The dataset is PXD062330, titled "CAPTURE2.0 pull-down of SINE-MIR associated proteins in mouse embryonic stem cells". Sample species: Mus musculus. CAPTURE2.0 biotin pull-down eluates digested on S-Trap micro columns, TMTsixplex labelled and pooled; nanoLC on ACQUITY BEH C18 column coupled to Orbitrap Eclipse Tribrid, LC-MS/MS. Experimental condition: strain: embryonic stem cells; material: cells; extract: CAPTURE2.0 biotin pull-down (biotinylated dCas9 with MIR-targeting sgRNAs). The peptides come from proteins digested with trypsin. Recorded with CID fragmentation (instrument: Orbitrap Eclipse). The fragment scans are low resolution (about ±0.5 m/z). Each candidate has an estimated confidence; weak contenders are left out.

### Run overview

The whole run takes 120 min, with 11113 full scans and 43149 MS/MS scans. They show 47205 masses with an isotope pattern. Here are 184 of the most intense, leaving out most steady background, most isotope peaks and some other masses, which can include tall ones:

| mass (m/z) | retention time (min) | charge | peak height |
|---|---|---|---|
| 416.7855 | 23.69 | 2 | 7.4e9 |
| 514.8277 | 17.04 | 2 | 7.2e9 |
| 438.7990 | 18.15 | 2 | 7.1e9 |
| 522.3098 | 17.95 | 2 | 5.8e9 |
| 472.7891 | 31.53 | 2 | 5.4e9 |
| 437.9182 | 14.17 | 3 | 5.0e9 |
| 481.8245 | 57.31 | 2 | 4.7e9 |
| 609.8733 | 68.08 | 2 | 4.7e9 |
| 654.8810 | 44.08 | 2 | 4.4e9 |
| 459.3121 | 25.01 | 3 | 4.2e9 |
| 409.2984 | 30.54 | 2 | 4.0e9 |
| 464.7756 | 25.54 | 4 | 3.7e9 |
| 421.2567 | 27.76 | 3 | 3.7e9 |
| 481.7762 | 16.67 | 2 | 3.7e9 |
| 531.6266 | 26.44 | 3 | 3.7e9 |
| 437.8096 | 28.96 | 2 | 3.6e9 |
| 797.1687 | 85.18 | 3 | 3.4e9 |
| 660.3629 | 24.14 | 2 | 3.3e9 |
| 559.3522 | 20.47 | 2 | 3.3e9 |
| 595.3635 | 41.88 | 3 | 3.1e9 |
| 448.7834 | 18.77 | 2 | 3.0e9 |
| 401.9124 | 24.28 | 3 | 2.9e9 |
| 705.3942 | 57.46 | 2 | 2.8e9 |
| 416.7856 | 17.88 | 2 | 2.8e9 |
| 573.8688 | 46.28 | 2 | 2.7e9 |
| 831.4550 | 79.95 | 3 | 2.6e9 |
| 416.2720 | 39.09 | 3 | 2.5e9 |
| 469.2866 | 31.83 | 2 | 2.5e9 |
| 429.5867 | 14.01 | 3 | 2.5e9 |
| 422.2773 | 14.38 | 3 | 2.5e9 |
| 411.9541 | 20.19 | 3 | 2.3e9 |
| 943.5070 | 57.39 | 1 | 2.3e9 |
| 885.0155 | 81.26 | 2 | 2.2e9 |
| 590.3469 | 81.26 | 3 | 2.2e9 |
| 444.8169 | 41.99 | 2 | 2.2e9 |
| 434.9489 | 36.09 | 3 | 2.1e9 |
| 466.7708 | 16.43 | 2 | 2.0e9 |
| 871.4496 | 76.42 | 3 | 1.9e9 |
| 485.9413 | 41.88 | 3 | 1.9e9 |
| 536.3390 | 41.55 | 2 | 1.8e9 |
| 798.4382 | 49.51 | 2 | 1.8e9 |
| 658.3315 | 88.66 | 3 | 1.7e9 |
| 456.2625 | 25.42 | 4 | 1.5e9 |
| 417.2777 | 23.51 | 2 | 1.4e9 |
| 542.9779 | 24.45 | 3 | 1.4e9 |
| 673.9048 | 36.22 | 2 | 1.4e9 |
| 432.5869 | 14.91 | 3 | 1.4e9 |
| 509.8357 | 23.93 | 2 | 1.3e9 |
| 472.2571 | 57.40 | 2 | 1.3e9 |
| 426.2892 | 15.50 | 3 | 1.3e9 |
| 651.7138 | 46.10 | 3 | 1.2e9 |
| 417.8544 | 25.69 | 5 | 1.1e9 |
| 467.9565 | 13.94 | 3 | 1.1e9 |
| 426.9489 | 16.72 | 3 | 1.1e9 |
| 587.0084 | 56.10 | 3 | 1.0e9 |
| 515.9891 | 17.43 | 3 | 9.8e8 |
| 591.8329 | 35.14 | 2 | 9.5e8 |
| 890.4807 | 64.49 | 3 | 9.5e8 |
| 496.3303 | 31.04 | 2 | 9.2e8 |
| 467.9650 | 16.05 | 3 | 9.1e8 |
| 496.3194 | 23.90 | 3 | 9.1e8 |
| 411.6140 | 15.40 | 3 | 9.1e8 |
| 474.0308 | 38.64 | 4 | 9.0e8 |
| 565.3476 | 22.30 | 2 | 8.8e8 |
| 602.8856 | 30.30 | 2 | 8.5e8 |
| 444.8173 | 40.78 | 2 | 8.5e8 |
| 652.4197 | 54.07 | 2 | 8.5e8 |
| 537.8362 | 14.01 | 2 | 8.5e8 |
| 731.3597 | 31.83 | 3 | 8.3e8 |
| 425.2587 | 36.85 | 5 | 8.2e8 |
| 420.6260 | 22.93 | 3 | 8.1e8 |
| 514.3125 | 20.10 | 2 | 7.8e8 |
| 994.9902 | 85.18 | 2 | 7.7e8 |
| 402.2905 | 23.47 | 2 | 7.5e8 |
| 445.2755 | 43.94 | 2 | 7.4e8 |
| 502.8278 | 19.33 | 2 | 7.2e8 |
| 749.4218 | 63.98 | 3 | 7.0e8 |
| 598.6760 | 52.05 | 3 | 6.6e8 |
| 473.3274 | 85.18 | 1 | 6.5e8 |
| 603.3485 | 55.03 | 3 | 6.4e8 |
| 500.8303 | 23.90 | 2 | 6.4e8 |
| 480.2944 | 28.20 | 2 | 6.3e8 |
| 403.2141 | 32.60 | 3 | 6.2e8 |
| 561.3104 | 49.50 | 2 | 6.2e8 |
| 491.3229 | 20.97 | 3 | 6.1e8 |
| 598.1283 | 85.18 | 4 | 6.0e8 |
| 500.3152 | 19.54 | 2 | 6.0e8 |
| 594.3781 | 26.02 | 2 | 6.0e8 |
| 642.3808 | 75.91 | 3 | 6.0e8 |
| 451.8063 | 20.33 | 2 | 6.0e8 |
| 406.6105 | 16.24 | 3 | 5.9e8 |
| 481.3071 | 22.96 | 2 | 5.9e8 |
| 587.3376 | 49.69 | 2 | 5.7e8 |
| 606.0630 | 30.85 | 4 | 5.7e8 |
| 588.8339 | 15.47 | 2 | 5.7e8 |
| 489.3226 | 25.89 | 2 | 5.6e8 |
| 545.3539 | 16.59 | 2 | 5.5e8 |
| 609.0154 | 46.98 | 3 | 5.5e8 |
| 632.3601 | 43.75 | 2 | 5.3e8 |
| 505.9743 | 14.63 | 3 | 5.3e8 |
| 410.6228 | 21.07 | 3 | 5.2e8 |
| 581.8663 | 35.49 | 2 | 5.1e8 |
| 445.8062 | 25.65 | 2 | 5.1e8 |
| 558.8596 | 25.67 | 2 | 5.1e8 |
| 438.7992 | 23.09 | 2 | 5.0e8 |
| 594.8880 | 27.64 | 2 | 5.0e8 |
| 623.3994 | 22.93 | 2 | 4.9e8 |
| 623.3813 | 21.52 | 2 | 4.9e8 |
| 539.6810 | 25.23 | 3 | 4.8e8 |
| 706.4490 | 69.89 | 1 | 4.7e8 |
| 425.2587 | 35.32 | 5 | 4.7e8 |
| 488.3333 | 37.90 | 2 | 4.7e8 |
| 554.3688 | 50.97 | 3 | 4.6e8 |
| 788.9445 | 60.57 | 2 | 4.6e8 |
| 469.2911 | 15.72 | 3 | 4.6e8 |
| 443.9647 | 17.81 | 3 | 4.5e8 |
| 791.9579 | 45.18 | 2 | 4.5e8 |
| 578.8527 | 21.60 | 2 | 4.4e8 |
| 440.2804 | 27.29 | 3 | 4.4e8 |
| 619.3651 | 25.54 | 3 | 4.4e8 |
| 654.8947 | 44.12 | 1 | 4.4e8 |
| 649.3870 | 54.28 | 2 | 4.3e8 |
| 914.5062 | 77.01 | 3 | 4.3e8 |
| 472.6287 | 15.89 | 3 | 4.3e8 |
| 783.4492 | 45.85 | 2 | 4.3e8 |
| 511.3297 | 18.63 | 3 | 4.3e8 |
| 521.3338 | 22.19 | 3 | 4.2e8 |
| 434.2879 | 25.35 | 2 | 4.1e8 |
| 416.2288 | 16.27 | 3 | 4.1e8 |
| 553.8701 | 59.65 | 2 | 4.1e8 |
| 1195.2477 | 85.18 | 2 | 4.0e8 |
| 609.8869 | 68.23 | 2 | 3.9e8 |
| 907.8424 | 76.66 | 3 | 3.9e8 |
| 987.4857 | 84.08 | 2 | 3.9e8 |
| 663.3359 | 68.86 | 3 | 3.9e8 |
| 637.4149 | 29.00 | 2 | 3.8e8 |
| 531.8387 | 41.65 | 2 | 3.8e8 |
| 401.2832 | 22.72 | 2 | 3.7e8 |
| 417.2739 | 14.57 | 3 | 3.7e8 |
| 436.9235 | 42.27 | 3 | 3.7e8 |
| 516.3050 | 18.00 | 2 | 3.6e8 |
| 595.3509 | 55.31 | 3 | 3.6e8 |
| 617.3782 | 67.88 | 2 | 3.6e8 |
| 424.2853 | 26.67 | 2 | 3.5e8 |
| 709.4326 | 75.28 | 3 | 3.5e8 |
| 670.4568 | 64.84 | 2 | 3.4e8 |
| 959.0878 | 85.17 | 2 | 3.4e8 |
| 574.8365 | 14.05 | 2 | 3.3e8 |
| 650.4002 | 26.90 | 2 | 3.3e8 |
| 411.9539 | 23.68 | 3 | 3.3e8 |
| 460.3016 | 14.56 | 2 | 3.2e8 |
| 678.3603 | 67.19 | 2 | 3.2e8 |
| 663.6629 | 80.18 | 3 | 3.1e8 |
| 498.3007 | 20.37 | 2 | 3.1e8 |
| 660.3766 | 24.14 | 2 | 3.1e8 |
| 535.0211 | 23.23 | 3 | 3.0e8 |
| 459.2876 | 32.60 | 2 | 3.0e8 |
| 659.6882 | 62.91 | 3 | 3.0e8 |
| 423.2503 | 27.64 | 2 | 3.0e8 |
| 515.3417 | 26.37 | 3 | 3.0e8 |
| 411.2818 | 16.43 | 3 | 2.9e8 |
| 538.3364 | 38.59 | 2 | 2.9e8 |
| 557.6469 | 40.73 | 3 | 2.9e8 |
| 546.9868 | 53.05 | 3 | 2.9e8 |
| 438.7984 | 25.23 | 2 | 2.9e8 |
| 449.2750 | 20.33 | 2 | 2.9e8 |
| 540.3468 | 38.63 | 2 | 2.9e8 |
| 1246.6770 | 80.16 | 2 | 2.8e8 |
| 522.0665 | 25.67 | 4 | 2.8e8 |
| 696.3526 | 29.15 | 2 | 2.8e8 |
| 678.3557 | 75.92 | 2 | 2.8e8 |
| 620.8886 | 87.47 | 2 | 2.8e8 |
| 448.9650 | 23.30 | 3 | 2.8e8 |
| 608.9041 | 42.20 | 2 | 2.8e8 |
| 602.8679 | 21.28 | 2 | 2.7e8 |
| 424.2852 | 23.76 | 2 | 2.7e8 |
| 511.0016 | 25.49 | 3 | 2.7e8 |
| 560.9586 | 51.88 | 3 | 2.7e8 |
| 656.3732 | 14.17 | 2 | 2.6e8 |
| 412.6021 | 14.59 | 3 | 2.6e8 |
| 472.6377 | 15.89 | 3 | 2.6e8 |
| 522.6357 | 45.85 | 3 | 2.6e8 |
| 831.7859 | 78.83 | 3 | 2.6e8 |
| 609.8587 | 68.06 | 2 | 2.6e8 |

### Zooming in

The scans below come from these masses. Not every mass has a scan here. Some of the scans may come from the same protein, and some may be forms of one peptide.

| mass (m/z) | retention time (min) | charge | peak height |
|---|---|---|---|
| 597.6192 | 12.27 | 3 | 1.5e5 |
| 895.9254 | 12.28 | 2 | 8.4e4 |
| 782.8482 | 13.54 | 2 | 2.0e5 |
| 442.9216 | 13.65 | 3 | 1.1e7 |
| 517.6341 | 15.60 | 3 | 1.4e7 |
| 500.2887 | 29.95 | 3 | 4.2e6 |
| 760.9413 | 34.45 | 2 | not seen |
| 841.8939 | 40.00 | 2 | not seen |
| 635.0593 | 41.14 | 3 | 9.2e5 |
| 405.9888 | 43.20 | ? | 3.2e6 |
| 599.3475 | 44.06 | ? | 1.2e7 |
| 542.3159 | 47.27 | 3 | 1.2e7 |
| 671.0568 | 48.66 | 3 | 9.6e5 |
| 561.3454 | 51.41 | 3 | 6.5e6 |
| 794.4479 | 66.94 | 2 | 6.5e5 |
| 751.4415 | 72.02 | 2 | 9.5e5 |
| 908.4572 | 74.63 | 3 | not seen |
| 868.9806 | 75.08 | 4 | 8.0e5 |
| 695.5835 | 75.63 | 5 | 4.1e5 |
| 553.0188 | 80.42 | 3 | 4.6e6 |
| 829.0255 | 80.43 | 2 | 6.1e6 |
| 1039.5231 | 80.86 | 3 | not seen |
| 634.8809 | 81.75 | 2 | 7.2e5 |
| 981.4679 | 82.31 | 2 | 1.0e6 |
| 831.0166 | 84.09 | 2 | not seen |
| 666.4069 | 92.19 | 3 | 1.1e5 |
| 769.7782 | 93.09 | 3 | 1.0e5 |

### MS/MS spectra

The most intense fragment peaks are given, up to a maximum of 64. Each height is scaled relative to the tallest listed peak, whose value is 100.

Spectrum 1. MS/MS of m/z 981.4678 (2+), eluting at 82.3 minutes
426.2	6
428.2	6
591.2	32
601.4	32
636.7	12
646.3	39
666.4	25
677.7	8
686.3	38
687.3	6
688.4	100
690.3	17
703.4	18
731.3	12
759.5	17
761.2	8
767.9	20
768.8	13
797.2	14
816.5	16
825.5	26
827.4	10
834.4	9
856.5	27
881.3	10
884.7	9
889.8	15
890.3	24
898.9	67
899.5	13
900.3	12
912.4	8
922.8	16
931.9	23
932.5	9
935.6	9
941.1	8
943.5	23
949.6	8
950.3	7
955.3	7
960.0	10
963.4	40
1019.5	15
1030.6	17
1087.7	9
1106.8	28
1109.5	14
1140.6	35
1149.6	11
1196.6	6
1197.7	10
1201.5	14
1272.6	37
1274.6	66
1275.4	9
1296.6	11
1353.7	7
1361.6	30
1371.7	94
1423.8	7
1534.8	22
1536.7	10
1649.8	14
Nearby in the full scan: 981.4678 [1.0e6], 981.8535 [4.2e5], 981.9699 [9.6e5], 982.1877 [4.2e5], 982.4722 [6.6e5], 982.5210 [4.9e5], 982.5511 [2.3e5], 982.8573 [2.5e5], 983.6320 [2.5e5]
Rank 1: [TMT6plex]-EELSPASSGNAVYDFF - 99%
From: Delta(14)-sterol reductase LBR (Lbr, Q3U9G9)
Labelled peaks:
ion	m/z
y_3	428.2
y_4	591.2
b_3	601.4
b_4	688.4
y_5	690.3
b_6	856.5
y_8	932.5
b_7	943.5
y_9	1019.5
b_8	1030.6
b_10	1201.5
b_11	1272.6
y_12	1274.6
b_12-H2O	1353.7
y_13	1361.6
b_12	1371.7
b_13	1534.8
b_14	1649.8

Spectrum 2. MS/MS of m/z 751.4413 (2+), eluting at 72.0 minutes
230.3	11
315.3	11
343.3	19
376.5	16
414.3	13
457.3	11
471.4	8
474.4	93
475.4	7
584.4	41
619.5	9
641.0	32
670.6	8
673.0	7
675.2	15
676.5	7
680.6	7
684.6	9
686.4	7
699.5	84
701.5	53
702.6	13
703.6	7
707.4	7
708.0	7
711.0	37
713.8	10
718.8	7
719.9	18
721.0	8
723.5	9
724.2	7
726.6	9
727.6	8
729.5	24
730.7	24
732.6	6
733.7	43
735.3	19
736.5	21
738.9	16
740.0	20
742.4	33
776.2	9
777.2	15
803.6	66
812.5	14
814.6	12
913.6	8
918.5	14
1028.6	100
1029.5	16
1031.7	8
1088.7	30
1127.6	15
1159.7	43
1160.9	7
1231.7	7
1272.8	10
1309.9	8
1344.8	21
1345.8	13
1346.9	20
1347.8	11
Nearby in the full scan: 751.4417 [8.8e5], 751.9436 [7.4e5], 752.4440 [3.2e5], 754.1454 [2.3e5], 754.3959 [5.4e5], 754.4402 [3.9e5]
Rank 1: [TMT6plex]-LAGLDITDVSLR - 99%
From: Lysine-specific demethylase 2B (Kdm2b, Q6P1G2)
Labelled peaks:
ion	m/z
a_1	315.3
b_1	343.3
b_2	414.3
y_4-NH3	457.3
b_3	471.4
y_4	474.4
y_4+i	475.4
b_4	584.4
b_5	699.5
prec-H2O²⁺	742.4
y_7	803.6
b_6	812.5
b_7	913.6
y_8	918.5
b_8	1028.6
b_8+i	1029.5
y_9	1031.7
y_10	1088.7
b_9	1127.6
y_11	1159.7
b_11-H2O	1309.9

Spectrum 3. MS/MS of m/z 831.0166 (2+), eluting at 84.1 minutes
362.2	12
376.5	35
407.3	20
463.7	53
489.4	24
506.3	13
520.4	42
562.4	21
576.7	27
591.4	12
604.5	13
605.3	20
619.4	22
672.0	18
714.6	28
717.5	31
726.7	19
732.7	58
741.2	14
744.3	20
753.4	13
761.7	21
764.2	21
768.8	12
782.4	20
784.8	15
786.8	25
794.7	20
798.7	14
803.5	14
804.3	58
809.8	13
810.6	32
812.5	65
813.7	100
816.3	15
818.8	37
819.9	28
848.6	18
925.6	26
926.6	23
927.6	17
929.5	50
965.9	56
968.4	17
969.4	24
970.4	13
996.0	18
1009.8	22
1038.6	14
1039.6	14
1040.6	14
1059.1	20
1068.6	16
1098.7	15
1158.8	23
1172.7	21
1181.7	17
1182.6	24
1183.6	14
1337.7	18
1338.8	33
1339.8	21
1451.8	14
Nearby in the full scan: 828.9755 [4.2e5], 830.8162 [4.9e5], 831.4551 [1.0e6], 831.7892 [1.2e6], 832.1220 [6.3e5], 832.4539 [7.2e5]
Rank 1: unknown

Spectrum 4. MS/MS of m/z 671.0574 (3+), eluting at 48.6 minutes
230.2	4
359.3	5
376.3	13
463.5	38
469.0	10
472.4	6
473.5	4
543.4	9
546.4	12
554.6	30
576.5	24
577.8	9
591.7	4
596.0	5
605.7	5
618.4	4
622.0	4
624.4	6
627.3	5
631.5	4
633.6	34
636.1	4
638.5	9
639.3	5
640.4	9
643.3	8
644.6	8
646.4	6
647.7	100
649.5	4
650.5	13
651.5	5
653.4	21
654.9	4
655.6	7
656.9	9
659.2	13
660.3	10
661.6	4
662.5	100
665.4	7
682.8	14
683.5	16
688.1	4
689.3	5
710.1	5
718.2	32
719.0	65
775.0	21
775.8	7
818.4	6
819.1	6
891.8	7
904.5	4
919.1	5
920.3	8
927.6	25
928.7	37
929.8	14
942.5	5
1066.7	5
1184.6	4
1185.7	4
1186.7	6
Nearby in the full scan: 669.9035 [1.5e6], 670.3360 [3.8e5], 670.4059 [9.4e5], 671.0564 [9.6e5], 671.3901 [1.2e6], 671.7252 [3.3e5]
Rank 1: [TMT6plex]-K[TMT6plex]YGEGNWAAISK[TMT6plex] - 99%
From: Telomeric repeat-binding factor 2 (Terf2, O35144)
Labelled peaks:
ion	m/z
y_1	376.3
y_2	463.5
b_4²⁺	469.0
b_6²⁺	554.6
y_3	576.5
y_10²⁺	631.5
b_7-H2O²⁺	638.5
y_4 or b_7²⁺	647.7
b_8²⁺	682.8
b_9²⁺ or y_5	718.2
b_10²⁺	775.0

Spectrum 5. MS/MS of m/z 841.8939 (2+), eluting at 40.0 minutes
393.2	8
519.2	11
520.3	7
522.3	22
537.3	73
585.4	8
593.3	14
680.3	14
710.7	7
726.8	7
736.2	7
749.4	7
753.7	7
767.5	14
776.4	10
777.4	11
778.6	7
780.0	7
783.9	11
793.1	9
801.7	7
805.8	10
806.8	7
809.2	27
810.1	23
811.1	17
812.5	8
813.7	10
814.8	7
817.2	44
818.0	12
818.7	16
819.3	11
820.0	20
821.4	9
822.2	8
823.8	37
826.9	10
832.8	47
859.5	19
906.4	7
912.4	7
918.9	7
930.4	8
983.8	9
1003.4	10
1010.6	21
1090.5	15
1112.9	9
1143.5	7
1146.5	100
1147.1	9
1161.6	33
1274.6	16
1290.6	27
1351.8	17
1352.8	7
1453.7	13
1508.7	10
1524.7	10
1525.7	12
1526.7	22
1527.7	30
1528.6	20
Rank 1: [TMT6plex]-YEASSYTDQFSR - 99%
From: a variant or close relative of Tight junction protein 1 (Tjp1, P39447)
Labelled peaks:
ion	m/z
b_1	393.2
y_4-H2O	519.2
b_2	522.3
y_4	537.3
b_3	593.3
b_4	680.3
b_5-H2O	749.4
b_5	767.5
prec-H2O²⁺	832.8
b_6-H2O	912.4
b_6	930.4
y_8	1003.4
y_9	1090.5
y_10-H2O	1143.5
b_8	1146.5
y_10	1161.6
b_9	1274.6
y_11	1290.6
b_11	1508.7

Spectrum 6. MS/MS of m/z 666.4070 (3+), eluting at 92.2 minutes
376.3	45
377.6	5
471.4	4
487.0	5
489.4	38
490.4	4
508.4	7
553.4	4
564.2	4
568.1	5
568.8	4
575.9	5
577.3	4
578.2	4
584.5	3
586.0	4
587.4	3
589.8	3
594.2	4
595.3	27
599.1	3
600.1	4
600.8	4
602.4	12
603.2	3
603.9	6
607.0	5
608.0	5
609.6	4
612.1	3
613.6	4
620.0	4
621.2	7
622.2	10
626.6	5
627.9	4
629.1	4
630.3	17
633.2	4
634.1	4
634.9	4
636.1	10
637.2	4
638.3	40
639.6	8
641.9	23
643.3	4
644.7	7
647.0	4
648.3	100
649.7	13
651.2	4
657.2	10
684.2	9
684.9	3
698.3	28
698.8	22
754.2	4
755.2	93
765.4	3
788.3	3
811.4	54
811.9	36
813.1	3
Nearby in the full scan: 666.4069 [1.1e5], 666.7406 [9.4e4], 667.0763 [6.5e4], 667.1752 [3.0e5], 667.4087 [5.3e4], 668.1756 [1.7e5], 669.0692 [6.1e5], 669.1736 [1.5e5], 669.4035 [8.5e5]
Rank 1: [TMT6plex]-FNALITTYEILLK[TMT6plex] - 95%
From: Chromodomain-helicase-DNA-binding protein 2 (Chd2, E9PZM4)
Labelled peaks:
ion	m/z
y_1	376.3
y_2	489.4
y_2+i	490.4
y_3	602.4
b_9²⁺	641.9
b_10²⁺	698.3
b_11²⁺	755.2
b_12²⁺	811.9

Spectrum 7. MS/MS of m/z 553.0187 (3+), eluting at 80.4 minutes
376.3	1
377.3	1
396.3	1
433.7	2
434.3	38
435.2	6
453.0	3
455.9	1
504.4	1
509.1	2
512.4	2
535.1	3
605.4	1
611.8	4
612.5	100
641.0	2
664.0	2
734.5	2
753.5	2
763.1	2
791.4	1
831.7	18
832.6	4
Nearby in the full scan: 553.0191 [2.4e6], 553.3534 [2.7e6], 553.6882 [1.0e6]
Rank 1: [TMT6plex]-LTPLVLK[TMT6plex]PFGN - 99%
From: Delta(14)-sterol reductase LBR (Lbr, Q3U9G9)
Labelled peaks:
ion	m/z
y_4	434.3
y_4+i	435.2
y_6²⁺	453.0
b_7²⁺	612.5

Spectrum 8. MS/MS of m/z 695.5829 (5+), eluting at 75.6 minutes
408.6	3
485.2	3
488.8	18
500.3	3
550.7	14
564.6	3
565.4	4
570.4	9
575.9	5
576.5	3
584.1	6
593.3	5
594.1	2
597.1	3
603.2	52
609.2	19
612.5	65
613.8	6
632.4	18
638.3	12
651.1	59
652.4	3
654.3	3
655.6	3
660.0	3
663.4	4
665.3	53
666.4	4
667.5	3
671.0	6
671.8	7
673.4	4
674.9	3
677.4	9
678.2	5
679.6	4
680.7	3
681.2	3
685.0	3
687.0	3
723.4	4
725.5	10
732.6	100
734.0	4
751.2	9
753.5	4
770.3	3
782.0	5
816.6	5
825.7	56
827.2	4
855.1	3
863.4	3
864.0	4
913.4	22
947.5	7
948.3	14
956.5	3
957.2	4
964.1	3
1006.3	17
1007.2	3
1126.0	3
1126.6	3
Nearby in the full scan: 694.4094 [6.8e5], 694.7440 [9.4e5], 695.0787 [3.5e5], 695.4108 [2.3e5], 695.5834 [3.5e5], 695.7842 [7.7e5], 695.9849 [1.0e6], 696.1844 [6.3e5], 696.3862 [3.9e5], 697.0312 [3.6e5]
Rank 1: [TMT6plex]-LTPLVLK[TMT6plex]PFGNSVSVYN[Deamidated]GEPEHMEK[TMT6plex] - 80%; else something else - 20%
From: Delta(14)-sterol reductase LBR (Lbr, Q3U9G9), if the peptide is right
Labelled peaks:
ion	m/z
y_12³⁺	550.7
b_7²⁺	612.5
y_9²⁺ or y_15³⁺	651.1
b_4	654.3
a_5 or b_9-H2O²⁺	725.5
y_10²⁺	732.6
y_18³⁺	751.2
b_5	753.5
y_12²⁺	825.7
b_13²⁺	913.4
b_15²⁺	1006.3

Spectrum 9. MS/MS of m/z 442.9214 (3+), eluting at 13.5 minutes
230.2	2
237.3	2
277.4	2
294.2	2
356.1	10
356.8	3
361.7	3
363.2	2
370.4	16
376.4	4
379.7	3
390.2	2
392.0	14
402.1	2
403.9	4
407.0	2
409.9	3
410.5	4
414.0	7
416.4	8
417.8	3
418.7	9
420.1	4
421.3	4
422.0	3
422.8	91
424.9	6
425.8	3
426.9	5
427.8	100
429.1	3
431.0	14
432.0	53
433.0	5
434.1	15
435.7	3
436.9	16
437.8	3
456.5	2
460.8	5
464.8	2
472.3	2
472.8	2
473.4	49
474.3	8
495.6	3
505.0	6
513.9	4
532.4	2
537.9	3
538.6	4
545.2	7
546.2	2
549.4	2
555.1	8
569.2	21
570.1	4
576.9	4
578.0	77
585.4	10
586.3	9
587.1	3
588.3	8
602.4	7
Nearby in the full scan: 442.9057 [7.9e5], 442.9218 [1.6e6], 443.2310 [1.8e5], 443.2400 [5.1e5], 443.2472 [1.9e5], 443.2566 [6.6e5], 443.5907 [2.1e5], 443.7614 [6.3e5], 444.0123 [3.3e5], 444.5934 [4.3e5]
Rank 1: [TMT6plex]-RSDEHPK[TMT6plex] - 60%; else [TMT6plex]-RSDHEPK[TMT6plex] - 5%; else something else - 35%
Two adjacent residues could be the other way round.
From: Lysine-specific demethylase 2B (Kdm2b, Q6P1G2), if the peptide is right
Labelled peaks for the leading candidate:
ion	m/z
y_4²⁺	370.4
y_1	376.4
b_5-H2O²⁺ or y_5-H2O²⁺	418.7
y_5²⁺ or b_5²⁺	427.8
prec-H2O³⁺	436.9
y_2 or b_2	473.4
b_3	588.3

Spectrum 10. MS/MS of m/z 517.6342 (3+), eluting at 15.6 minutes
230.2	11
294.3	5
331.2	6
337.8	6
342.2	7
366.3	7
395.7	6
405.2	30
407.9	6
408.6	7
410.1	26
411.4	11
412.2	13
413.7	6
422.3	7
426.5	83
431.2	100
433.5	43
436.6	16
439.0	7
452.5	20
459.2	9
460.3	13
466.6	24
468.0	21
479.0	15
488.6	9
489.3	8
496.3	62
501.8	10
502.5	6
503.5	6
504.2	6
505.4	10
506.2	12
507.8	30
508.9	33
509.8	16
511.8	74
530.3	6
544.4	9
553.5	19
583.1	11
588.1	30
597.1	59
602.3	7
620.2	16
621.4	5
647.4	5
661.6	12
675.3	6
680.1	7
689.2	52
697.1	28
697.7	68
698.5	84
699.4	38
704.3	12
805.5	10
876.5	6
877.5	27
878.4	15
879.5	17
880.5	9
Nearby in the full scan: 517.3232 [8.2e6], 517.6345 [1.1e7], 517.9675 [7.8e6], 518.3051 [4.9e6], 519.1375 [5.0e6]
Rank 1: [TMT6plex]-K[TMT6plex]SGSISSSPSR - 99%
From: Delta(14)-sterol reductase LBR (Lbr, Q3U9G9)
Labelled peaks:
ion	m/z
b_1²⁺	294.3
b_2²⁺	337.8
y_3-NH3	342.2
b_3²⁺	366.3
b_5²⁺	466.6
prec-H2O³⁺	511.8
b_7-H2O²⁺	544.4
b_7²⁺	553.5
b_8-H2O²⁺	588.1
b_8²⁺	597.1
y_6-H2O	602.3
y_6	620.2
y_6+i	621.4
b_10²⁺	689.2
y_9	877.5
y_9+i	878.4

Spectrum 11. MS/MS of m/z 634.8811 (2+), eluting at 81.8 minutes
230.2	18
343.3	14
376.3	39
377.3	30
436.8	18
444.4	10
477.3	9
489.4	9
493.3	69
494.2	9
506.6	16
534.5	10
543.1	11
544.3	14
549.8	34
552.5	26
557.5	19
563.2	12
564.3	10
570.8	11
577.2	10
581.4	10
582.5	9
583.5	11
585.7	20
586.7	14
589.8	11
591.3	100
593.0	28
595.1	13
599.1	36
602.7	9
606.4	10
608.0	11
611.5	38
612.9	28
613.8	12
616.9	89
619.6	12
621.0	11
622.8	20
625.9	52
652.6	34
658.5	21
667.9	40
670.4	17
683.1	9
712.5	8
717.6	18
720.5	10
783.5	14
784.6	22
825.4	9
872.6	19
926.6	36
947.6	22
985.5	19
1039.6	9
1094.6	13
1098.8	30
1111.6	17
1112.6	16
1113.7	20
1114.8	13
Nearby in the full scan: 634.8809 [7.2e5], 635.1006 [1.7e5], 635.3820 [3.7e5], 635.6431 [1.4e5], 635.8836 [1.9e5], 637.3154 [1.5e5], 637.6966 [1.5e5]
Rank 1: [TMT6plex]-ITLLNYFR - 99%
From: Serine/threonine-protein kinase PLK1 (Plk1, Q07832)
Labelled peaks:
ion	m/z
b_1	343.3
b_2	444.4
b_3	557.5
prec-H2O²⁺	625.9
b_4-H2O	652.6
y_5	712.5
b_5	784.6
y_6	825.4
y_7	926.6
b_6	947.6
b_7	1094.6

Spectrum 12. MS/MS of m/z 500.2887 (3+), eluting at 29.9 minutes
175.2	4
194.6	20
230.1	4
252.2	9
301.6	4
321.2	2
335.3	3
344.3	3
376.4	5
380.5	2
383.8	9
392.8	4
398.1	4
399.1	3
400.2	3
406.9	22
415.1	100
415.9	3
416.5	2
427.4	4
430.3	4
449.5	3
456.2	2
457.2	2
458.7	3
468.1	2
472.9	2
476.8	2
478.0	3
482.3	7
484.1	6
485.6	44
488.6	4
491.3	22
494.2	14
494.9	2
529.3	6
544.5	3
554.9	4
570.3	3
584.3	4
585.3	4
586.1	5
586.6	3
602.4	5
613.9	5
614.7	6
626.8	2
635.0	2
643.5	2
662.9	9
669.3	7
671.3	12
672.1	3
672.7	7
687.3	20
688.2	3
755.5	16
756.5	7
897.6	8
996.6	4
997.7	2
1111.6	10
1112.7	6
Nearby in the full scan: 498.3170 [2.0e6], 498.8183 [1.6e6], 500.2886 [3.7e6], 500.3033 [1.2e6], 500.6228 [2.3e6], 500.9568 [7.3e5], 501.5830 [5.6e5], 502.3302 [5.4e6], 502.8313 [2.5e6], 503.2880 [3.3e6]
Rank 1: [TMT6plex]-VAEGTPLVDGRR - 99%
From: Delta(14)-sterol reductase LBR (Lbr, Q3U9G9)
Labelled peaks:
ion	m/z
y_1	175.2
y_3²⁺	194.6
y_4²⁺	252.2
b_6-H2O²⁺	383.8
b_6²⁺	392.8
y_7²⁺	406.9
y_8²⁺	457.2
y_9²⁺	485.6
prec-H2O³⁺	494.2
b_3	529.3
y_5-H2O	584.3
y_5	602.4
b_11²⁺	662.9
b_5	687.3
b_5+i	688.2
b_7	897.6
b_8	996.6
b_8+i	997.7
b_9	1111.6
b_9+i	1112.7

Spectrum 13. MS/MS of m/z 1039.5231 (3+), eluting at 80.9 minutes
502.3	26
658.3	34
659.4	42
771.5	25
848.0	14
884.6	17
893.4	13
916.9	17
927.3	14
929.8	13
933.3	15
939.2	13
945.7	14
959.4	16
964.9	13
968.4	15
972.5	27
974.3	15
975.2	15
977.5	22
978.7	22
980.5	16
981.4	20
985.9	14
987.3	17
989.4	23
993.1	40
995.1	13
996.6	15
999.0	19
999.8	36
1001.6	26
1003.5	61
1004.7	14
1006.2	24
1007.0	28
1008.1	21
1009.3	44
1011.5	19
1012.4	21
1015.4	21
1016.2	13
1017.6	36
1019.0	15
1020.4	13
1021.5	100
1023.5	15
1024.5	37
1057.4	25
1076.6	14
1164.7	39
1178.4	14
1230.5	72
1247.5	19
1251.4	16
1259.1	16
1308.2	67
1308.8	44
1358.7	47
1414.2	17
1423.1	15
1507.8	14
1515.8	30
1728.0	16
Rank 1: [TMT6plex]-TTQVPQFLYEAGYSSEDSIIGVTEPR - 90%
From: DEAH (Asp-Glu-Ala-His) box polypeptide 37 (Dhx37, Q6NZL1)
Labelled peaks:
ion	m/z
y_4	502.3
y_6	658.3
b_4	659.4
y_7	771.5
y_8 or b_6	884.6
y_18²⁺	987.3
b_16-H2O²⁺	1007.0
b_19-H2O²⁺	1164.7
b_20²⁺	1230.5
b_22²⁺	1308.2
b_23²⁺	1358.7
b_24-H2O²⁺	1414.2
b_24²⁺	1423.1
b_11	1507.8
b_13	1728.0

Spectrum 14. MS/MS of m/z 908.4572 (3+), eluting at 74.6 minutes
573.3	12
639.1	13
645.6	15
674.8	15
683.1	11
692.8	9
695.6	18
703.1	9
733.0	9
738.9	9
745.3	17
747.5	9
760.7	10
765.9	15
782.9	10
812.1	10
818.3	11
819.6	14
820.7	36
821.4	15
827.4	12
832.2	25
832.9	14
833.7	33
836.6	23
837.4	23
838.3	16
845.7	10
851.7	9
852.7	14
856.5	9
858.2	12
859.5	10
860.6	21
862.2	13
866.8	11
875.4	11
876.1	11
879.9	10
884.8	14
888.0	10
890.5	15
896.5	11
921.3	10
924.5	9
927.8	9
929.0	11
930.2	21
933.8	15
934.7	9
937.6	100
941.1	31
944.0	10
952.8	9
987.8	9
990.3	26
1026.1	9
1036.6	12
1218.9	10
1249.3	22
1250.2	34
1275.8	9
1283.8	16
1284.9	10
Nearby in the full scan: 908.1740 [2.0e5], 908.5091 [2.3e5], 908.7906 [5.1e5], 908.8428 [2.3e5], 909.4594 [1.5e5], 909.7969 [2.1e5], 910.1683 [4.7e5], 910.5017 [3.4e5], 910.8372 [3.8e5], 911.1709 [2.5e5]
Rank 1: [TMT6plex]-AK[TMT6plex]EEASAMEEEMALAEEQLR - 90%
From: Pre-mRNA-splicing factor ATP-dependent RNA helicase PRP16 (Dhx38, Q80X98)
Labelled peaks:
ion	m/z
b_8²⁺	639.1
y_6	745.3
b_14²⁺	990.3
b_18²⁺	1218.9

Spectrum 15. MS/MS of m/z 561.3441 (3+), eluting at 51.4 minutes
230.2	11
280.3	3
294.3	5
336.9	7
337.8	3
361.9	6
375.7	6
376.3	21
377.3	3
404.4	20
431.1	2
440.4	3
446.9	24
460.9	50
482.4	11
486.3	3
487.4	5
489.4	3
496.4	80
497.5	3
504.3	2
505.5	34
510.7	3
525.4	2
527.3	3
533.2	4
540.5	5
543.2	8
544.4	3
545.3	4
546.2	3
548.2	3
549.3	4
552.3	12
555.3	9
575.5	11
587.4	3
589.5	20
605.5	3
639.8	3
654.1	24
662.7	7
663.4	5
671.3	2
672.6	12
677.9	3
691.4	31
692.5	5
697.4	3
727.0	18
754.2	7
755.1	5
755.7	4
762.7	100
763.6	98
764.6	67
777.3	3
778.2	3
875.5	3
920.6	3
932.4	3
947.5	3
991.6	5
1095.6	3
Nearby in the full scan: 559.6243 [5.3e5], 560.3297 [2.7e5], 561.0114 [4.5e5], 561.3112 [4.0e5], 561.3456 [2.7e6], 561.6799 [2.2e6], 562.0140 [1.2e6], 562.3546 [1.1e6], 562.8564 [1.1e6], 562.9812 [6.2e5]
Rank 1: [TMT6plex]-K[TMT6plex]YGLAWEK[TMT6plex] - 99%
From: Delta(14)-sterol reductase LBR (Lbr, Q3U9G9)
Labelled peaks:
ion	m/z
y_1	376.3
y_1+i	377.3
b_3²⁺	404.4
b_4²⁺	460.9
b_5²⁺	496.4
y_2	505.5
b_6²⁺	589.5
b_7²⁺	654.1
y_3	691.4
y_3+i	692.5
y_4	762.7
y_5	875.5
b_4	920.6
y_7	1095.6

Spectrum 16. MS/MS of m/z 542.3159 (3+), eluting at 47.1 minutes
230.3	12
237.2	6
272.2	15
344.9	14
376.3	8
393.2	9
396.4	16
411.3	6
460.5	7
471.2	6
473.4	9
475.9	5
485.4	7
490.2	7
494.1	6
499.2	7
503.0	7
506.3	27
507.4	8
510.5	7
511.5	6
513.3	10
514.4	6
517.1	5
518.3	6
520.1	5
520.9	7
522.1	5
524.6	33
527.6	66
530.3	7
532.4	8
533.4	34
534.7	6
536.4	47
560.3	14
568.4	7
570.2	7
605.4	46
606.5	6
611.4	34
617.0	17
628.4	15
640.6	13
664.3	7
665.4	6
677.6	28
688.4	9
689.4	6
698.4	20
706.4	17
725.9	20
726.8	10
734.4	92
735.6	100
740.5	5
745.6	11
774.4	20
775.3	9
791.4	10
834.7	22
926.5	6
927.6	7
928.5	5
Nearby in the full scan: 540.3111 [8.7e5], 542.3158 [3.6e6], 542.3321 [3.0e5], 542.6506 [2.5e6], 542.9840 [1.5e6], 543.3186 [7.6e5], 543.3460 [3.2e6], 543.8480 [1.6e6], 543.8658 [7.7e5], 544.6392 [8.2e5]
Rank 1: [TMT6plex]-YIVTQYSLRPR - 99%
From: Delta(14)-sterol reductase LBR (Lbr, Q3U9G9)
Labelled peaks:
ion	m/z
y_2	272.2
b_1	393.2
y_6²⁺	396.4
b_2	506.3
b_2+i	507.4
prec-H2O³⁺	536.4
y_9²⁺	560.3
b_3	605.4
b_3+i	606.5
y_5-NH3	611.4
y_10²⁺	617.0
y_5	628.4
b_9²⁺	677.6
b_4-H2O	688.4
b_4	706.4
b_10²⁺	725.9
y_6-NH3	774.4
y_6-NH3+i	775.3
y_6	791.4

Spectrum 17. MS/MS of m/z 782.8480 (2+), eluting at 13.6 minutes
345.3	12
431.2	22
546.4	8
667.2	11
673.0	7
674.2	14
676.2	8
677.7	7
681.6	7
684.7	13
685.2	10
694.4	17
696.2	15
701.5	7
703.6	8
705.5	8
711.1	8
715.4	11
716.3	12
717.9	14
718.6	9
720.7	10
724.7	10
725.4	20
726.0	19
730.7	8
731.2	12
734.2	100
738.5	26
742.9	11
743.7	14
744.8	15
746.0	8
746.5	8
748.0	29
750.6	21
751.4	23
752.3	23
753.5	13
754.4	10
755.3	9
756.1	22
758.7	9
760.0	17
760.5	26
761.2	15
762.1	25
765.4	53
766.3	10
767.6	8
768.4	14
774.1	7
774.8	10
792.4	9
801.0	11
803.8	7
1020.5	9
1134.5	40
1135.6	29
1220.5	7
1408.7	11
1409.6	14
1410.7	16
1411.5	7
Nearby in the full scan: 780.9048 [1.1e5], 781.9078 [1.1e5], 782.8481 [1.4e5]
Rank 1: [TMT6plex]-DAEEESEDQAGR - 90%
From: Pre-mRNA-splicing factor ATP-dependent RNA helicase PRP16 (Dhx38, Q80X98)
Labelled peaks:
ion	m/z
b_1	345.3
y_4	431.2
y_5	546.4
b_4	674.2
y_7	762.1
y_9	1020.5
b_8	1134.5
b_8+i	1135.6
y_11	1220.5

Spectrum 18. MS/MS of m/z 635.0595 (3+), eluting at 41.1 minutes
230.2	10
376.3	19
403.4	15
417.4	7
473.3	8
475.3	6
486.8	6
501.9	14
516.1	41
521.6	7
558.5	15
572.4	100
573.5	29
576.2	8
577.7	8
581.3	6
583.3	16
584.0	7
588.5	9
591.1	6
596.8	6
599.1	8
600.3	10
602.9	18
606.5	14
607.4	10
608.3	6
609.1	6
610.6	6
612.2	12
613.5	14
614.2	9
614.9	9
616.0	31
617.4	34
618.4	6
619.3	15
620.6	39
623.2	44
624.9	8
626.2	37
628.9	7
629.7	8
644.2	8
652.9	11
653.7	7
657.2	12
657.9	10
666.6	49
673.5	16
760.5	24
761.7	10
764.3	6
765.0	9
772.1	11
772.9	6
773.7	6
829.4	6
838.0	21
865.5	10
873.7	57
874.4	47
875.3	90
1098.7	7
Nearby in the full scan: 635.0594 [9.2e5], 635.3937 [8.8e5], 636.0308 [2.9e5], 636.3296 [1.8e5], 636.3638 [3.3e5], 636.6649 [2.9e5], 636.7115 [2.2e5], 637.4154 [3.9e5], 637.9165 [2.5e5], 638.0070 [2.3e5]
Rank 1: [TMT6plex]-MSK[TMT6plex]PGAISTPVK[TMT6plex] - 99%
From: Tight junction protein 1 (Tjp1, P39447)
Labelled peaks:
ion	m/z
y_1	376.3
b_3²⁺	403.4
y_2	475.3
b_6²⁺	516.1
y_3	572.4
y_3+i	573.5
b_8²⁺	616.0
b_9²⁺	666.6
y_4	673.5
y_5	760.5
y_11²⁺	772.1
y_6	873.7
y_9	1098.7

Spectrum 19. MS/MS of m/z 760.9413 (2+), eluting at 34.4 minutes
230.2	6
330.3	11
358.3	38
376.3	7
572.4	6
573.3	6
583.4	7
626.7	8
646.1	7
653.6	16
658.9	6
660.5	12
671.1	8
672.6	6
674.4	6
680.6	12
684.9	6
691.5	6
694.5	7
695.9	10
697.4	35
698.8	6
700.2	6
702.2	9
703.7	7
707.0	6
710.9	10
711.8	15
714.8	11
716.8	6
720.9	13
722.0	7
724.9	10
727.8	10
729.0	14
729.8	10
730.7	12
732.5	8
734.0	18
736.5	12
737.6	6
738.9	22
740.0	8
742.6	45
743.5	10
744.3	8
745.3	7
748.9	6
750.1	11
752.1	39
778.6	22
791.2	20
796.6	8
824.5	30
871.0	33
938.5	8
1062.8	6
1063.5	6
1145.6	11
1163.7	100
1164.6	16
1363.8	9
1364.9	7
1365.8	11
Rank 1: [TMT6plex]-QPQNPPATIGIR - 90%
From: Telomeric repeat-binding factor 2 (Terf2, O35144)
Labelled peaks:
ion	m/z
a_1	330.3
b_1	358.3
b_3	583.4
b_4	697.4
prec-H2O²⁺	752.1
y_8	824.5
y_9	938.5
b_8	1063.5
y_11-H2O	1145.6
y_11	1163.7
y_11+i	1164.6

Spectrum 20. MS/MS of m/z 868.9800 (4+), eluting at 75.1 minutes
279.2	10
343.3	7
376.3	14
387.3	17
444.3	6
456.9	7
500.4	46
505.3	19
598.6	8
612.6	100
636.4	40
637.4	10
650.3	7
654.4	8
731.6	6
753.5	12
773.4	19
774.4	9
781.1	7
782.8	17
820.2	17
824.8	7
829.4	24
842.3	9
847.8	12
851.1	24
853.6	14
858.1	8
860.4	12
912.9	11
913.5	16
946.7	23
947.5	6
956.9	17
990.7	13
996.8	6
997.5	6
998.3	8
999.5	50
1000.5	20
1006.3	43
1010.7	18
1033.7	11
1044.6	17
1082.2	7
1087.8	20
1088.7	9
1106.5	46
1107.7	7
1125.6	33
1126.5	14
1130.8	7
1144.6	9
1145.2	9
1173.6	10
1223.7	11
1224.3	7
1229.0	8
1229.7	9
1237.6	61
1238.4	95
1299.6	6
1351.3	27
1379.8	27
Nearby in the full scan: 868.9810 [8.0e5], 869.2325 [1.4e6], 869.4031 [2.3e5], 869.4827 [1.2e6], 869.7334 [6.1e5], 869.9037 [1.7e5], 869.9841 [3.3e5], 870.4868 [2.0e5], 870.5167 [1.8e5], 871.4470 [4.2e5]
Rank 1: [TMT6plex]-LTPLVLK[TMT6plex]PFGNSVSVYNGEPEHMEK[TMT6plex] - 99%
From: Delta(14)-sterol reductase LBR (Lbr, Q3U9G9)
Labelled peaks:
ion	m/z
b_1	343.3
y_1	376.3
y_4²⁺	387.3
b_2	444.3
y_6²⁺	500.4
y_2	505.3
b_7²⁺ or y_14³⁺	612.6
y_3	636.4
y_3+i	637.4
b_4	654.4
b_5	753.5
y_4	773.4
y_4+i	774.4
b_11²⁺	820.2
y_12²⁺	824.8
b_13²⁺	913.5
b_22³⁺	946.7
b_14²⁺	956.9
y_6	999.5
y_6+i	1000.5
b_15²⁺	1006.3
y_23³⁺	1010.7
y_24³⁺	1044.6
b_16²⁺	1087.8
y_18²⁺	1125.6
b_17²⁺	1144.6
b_18²⁺	1173.6
b_7	1223.7
b_19²⁺	1237.6
y_9	1299.6

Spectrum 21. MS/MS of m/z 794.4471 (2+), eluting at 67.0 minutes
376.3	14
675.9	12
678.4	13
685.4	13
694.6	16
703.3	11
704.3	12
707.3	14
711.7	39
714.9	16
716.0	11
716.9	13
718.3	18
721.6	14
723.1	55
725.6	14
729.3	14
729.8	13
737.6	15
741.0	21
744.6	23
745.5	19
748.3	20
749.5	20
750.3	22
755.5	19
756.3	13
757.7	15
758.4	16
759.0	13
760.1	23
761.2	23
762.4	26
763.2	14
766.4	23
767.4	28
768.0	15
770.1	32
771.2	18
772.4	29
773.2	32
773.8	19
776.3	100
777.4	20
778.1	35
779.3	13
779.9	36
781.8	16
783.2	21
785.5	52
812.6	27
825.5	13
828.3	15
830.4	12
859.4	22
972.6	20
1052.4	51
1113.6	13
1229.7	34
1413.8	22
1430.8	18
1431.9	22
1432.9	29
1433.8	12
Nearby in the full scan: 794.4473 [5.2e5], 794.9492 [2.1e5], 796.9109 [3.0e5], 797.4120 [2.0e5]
Rank 1: [TMT6plex]-ESGQEVLQSLIR - 90%
From: Chromodomain-helicase-DNA-binding protein 2 (Chd2, E9PZM4)
Labelled peaks:
ion	m/z
y_6	729.3
prec-H2O²⁺	785.5
y_7	828.3
b_6	859.4
b_7	972.6
y_11	1229.7
b_11	1413.8

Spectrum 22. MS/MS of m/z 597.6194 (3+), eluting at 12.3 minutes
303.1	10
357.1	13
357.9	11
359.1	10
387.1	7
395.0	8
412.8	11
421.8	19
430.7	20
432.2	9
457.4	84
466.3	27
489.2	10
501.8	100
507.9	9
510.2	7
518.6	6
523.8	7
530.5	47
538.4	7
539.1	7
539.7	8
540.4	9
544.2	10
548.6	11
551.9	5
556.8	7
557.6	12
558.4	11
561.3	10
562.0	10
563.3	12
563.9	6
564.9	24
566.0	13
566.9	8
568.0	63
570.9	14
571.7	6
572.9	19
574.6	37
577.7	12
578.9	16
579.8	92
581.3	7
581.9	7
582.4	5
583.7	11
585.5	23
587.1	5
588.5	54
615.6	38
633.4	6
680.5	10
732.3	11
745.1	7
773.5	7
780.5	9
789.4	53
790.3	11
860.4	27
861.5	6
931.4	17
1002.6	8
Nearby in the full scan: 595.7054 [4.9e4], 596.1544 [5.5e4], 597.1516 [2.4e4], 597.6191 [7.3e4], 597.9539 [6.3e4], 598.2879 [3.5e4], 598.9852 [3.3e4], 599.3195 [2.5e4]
Rank 1: [TMT6plex]-QAEQSSAAGQDGEAGR - 99%
From: RNA-binding protein PNO1 (Pno1, Q9CPS7)
Labelled peaks:
ion	m/z
y_3	303.1
y_9²⁺	430.7
y_4	432.2
y_10²⁺	466.3
y_5	489.2
b_8²⁺	501.8
y_11²⁺	510.2
b_9²⁺	530.5
b_3	558.4
b_12²⁺	680.5
y_7	732.3
b_5	773.5
b_14²⁺	780.5
y_8	789.4
y_8+i	790.3
y_9 or b_6	860.4
y_10 or b_7	931.4
b_8	1002.6

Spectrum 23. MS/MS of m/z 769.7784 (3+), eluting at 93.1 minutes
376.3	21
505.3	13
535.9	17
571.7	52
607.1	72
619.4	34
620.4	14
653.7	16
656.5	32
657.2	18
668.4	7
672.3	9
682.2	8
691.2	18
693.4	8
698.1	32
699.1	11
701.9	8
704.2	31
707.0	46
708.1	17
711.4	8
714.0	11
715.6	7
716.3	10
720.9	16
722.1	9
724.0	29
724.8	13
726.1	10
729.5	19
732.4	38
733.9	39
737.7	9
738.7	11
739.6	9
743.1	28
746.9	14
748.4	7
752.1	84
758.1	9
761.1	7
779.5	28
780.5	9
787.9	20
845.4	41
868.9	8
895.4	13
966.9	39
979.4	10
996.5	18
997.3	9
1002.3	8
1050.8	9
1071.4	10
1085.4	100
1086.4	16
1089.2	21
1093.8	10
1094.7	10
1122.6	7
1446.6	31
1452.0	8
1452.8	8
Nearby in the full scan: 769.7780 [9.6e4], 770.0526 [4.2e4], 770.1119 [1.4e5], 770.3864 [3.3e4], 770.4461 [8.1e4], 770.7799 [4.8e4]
Rank 1: [TMT6plex]-LILC[Carbamidomethyl]PLMAAVTYINEK[TMT6plex] - 90%
From: Serine/threonine-protein kinase PLK1 (Plk1, Q07832)
Labelled peaks:
ion	m/z
y_1	376.3
y_2	505.3
b_8²⁺	571.7
b_9²⁺	607.1
y_3	619.4
y_3+i	620.4
b_10²⁺	656.5
b_11-H2O²⁺	698.1
b_11²⁺	707.0
b_4-H2O	711.4
b_4	729.5
y_4	732.4
b_12-H2O²⁺	779.5
b_13²⁺	845.4
y_5	895.4
b_15²⁺	966.9
y_6	996.5
y_6+i	997.3

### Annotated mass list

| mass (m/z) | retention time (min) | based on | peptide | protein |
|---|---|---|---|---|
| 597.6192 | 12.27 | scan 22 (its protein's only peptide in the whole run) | [TMT6plex]-QAEQSSAAGQDGEAGR | Pno1 (rests on one peptide) |
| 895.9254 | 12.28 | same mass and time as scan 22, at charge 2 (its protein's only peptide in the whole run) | [TMT6plex]-QAEQSSAAGQDGEAGR | Pno1 (rests on one peptide) |
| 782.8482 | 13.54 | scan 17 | [TMT6plex]-DAEEESEDQAGR | Dhx38 |
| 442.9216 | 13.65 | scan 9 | [TMT6plex]-RSDEHPK[TMT6plex] (uncertain) | Kdm2b, if the peptide is right |
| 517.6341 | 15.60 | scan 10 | [TMT6plex]-K[TMT6plex]SGSISSSPSR | Lbr |
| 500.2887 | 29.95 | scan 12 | [TMT6plex]-VAEGTPLVDGRR | Lbr |
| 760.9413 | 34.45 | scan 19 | [TMT6plex]-QPQNPPATIGIR | Terf2 |
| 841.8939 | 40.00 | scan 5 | [TMT6plex]-YEASSYTDQFSR | a variant or close relative of Tjp1 |
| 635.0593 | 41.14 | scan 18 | [TMT6plex]-MSK[TMT6plex]PGAISTPVK[TMT6plex] | Tjp1 |
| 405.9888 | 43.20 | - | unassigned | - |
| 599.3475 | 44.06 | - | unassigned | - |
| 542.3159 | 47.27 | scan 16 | [TMT6plex]-YIVTQYSLRPR | Lbr |
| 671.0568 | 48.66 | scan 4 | [TMT6plex]-K[TMT6plex]YGEGNWAAISK[TMT6plex] | Terf2 |
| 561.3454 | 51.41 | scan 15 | [TMT6plex]-K[TMT6plex]YGLAWEK[TMT6plex] | Lbr |
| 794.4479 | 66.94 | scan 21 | [TMT6plex]-ESGQEVLQSLIR | Chd2 |
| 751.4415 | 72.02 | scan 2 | [TMT6plex]-LAGLDITDVSLR | Kdm2b |
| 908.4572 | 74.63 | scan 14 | [TMT6plex]-AK[TMT6plex]EEASAMEEEMALAEEQLR | Dhx38 |
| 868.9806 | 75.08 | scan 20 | [TMT6plex]-LTPLVLK[TMT6plex]PFGNSVSVYNGEPEHMEK[TMT6plex] | Lbr |
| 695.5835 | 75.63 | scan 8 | [TMT6plex]-LTPLVLK[TMT6plex]PFGNSVSVYN[Deamidated]GEPEHMEK[TMT6plex] (uncertain) | Lbr, if the peptide is right |
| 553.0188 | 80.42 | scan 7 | [TMT6plex]-LTPLVLK[TMT6plex]PFGN | Lbr |
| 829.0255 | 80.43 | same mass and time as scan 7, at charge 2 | [TMT6plex]-LTPLVLK[TMT6plex]PFGN | Lbr |
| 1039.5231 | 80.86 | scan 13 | [TMT6plex]-TTQVPQFLYEAGYSSEDSIIGVTEPR | Dhx37 |
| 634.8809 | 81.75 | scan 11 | [TMT6plex]-ITLLNYFR | Plk1 |
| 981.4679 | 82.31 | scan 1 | [TMT6plex]-EELSPASSGNAVYDFF | Lbr |
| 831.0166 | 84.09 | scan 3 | unassigned | - |
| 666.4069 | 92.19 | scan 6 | [TMT6plex]-FNALITTYEILLK[TMT6plex] | Chd2 |
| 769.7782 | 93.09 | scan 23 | [TMT6plex]-LILC[Carbamidomethyl]PLMAAVTYINEK[TMT6plex] | Plk1 |

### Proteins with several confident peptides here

- Scans 1, 7, 10, 12, 15, 16 and 20: 7 peptides of Delta(14)-sterol reductase LBR (Lbr, Q3U9G9). These scans cover residues 64-74, 127-151, 171-181, 291-302, 365-380 and 605-612 of its 626 residues. Scan 8 may belong here too.
- Scans 4 and 19: 2 peptides of Telomeric repeat-binding factor 2 (Terf2, O35144). These scans cover residues 319-330 and 505-516 of its 541 residues.
- Scans 5 and 18: 2 peptides of Tight junction protein 1 (Tjp1, P39447) or of its close relatives.
- Scans 6 and 21: 2 peptides of Chromodomain-helicase-DNA-binding protein 2 (Chd2, E9PZM4). These scans cover residues 589-601 and 777-788 of its 1827 residues.
- Scans 11 and 23: 2 peptides of Serine/threonine-protein kinase PLK1 (Plk1, Q07832). These scans cover residues 476-483 and 541-556 of its 603 residues.
- Scans 14 and 17: 2 peptides of Pre-mRNA-splicing factor ATP-dependent RNA helicase PRP16 (Dhx38, Q80X98). These scans cover residues 91-102 and 1166-1185 of its 1228 residues.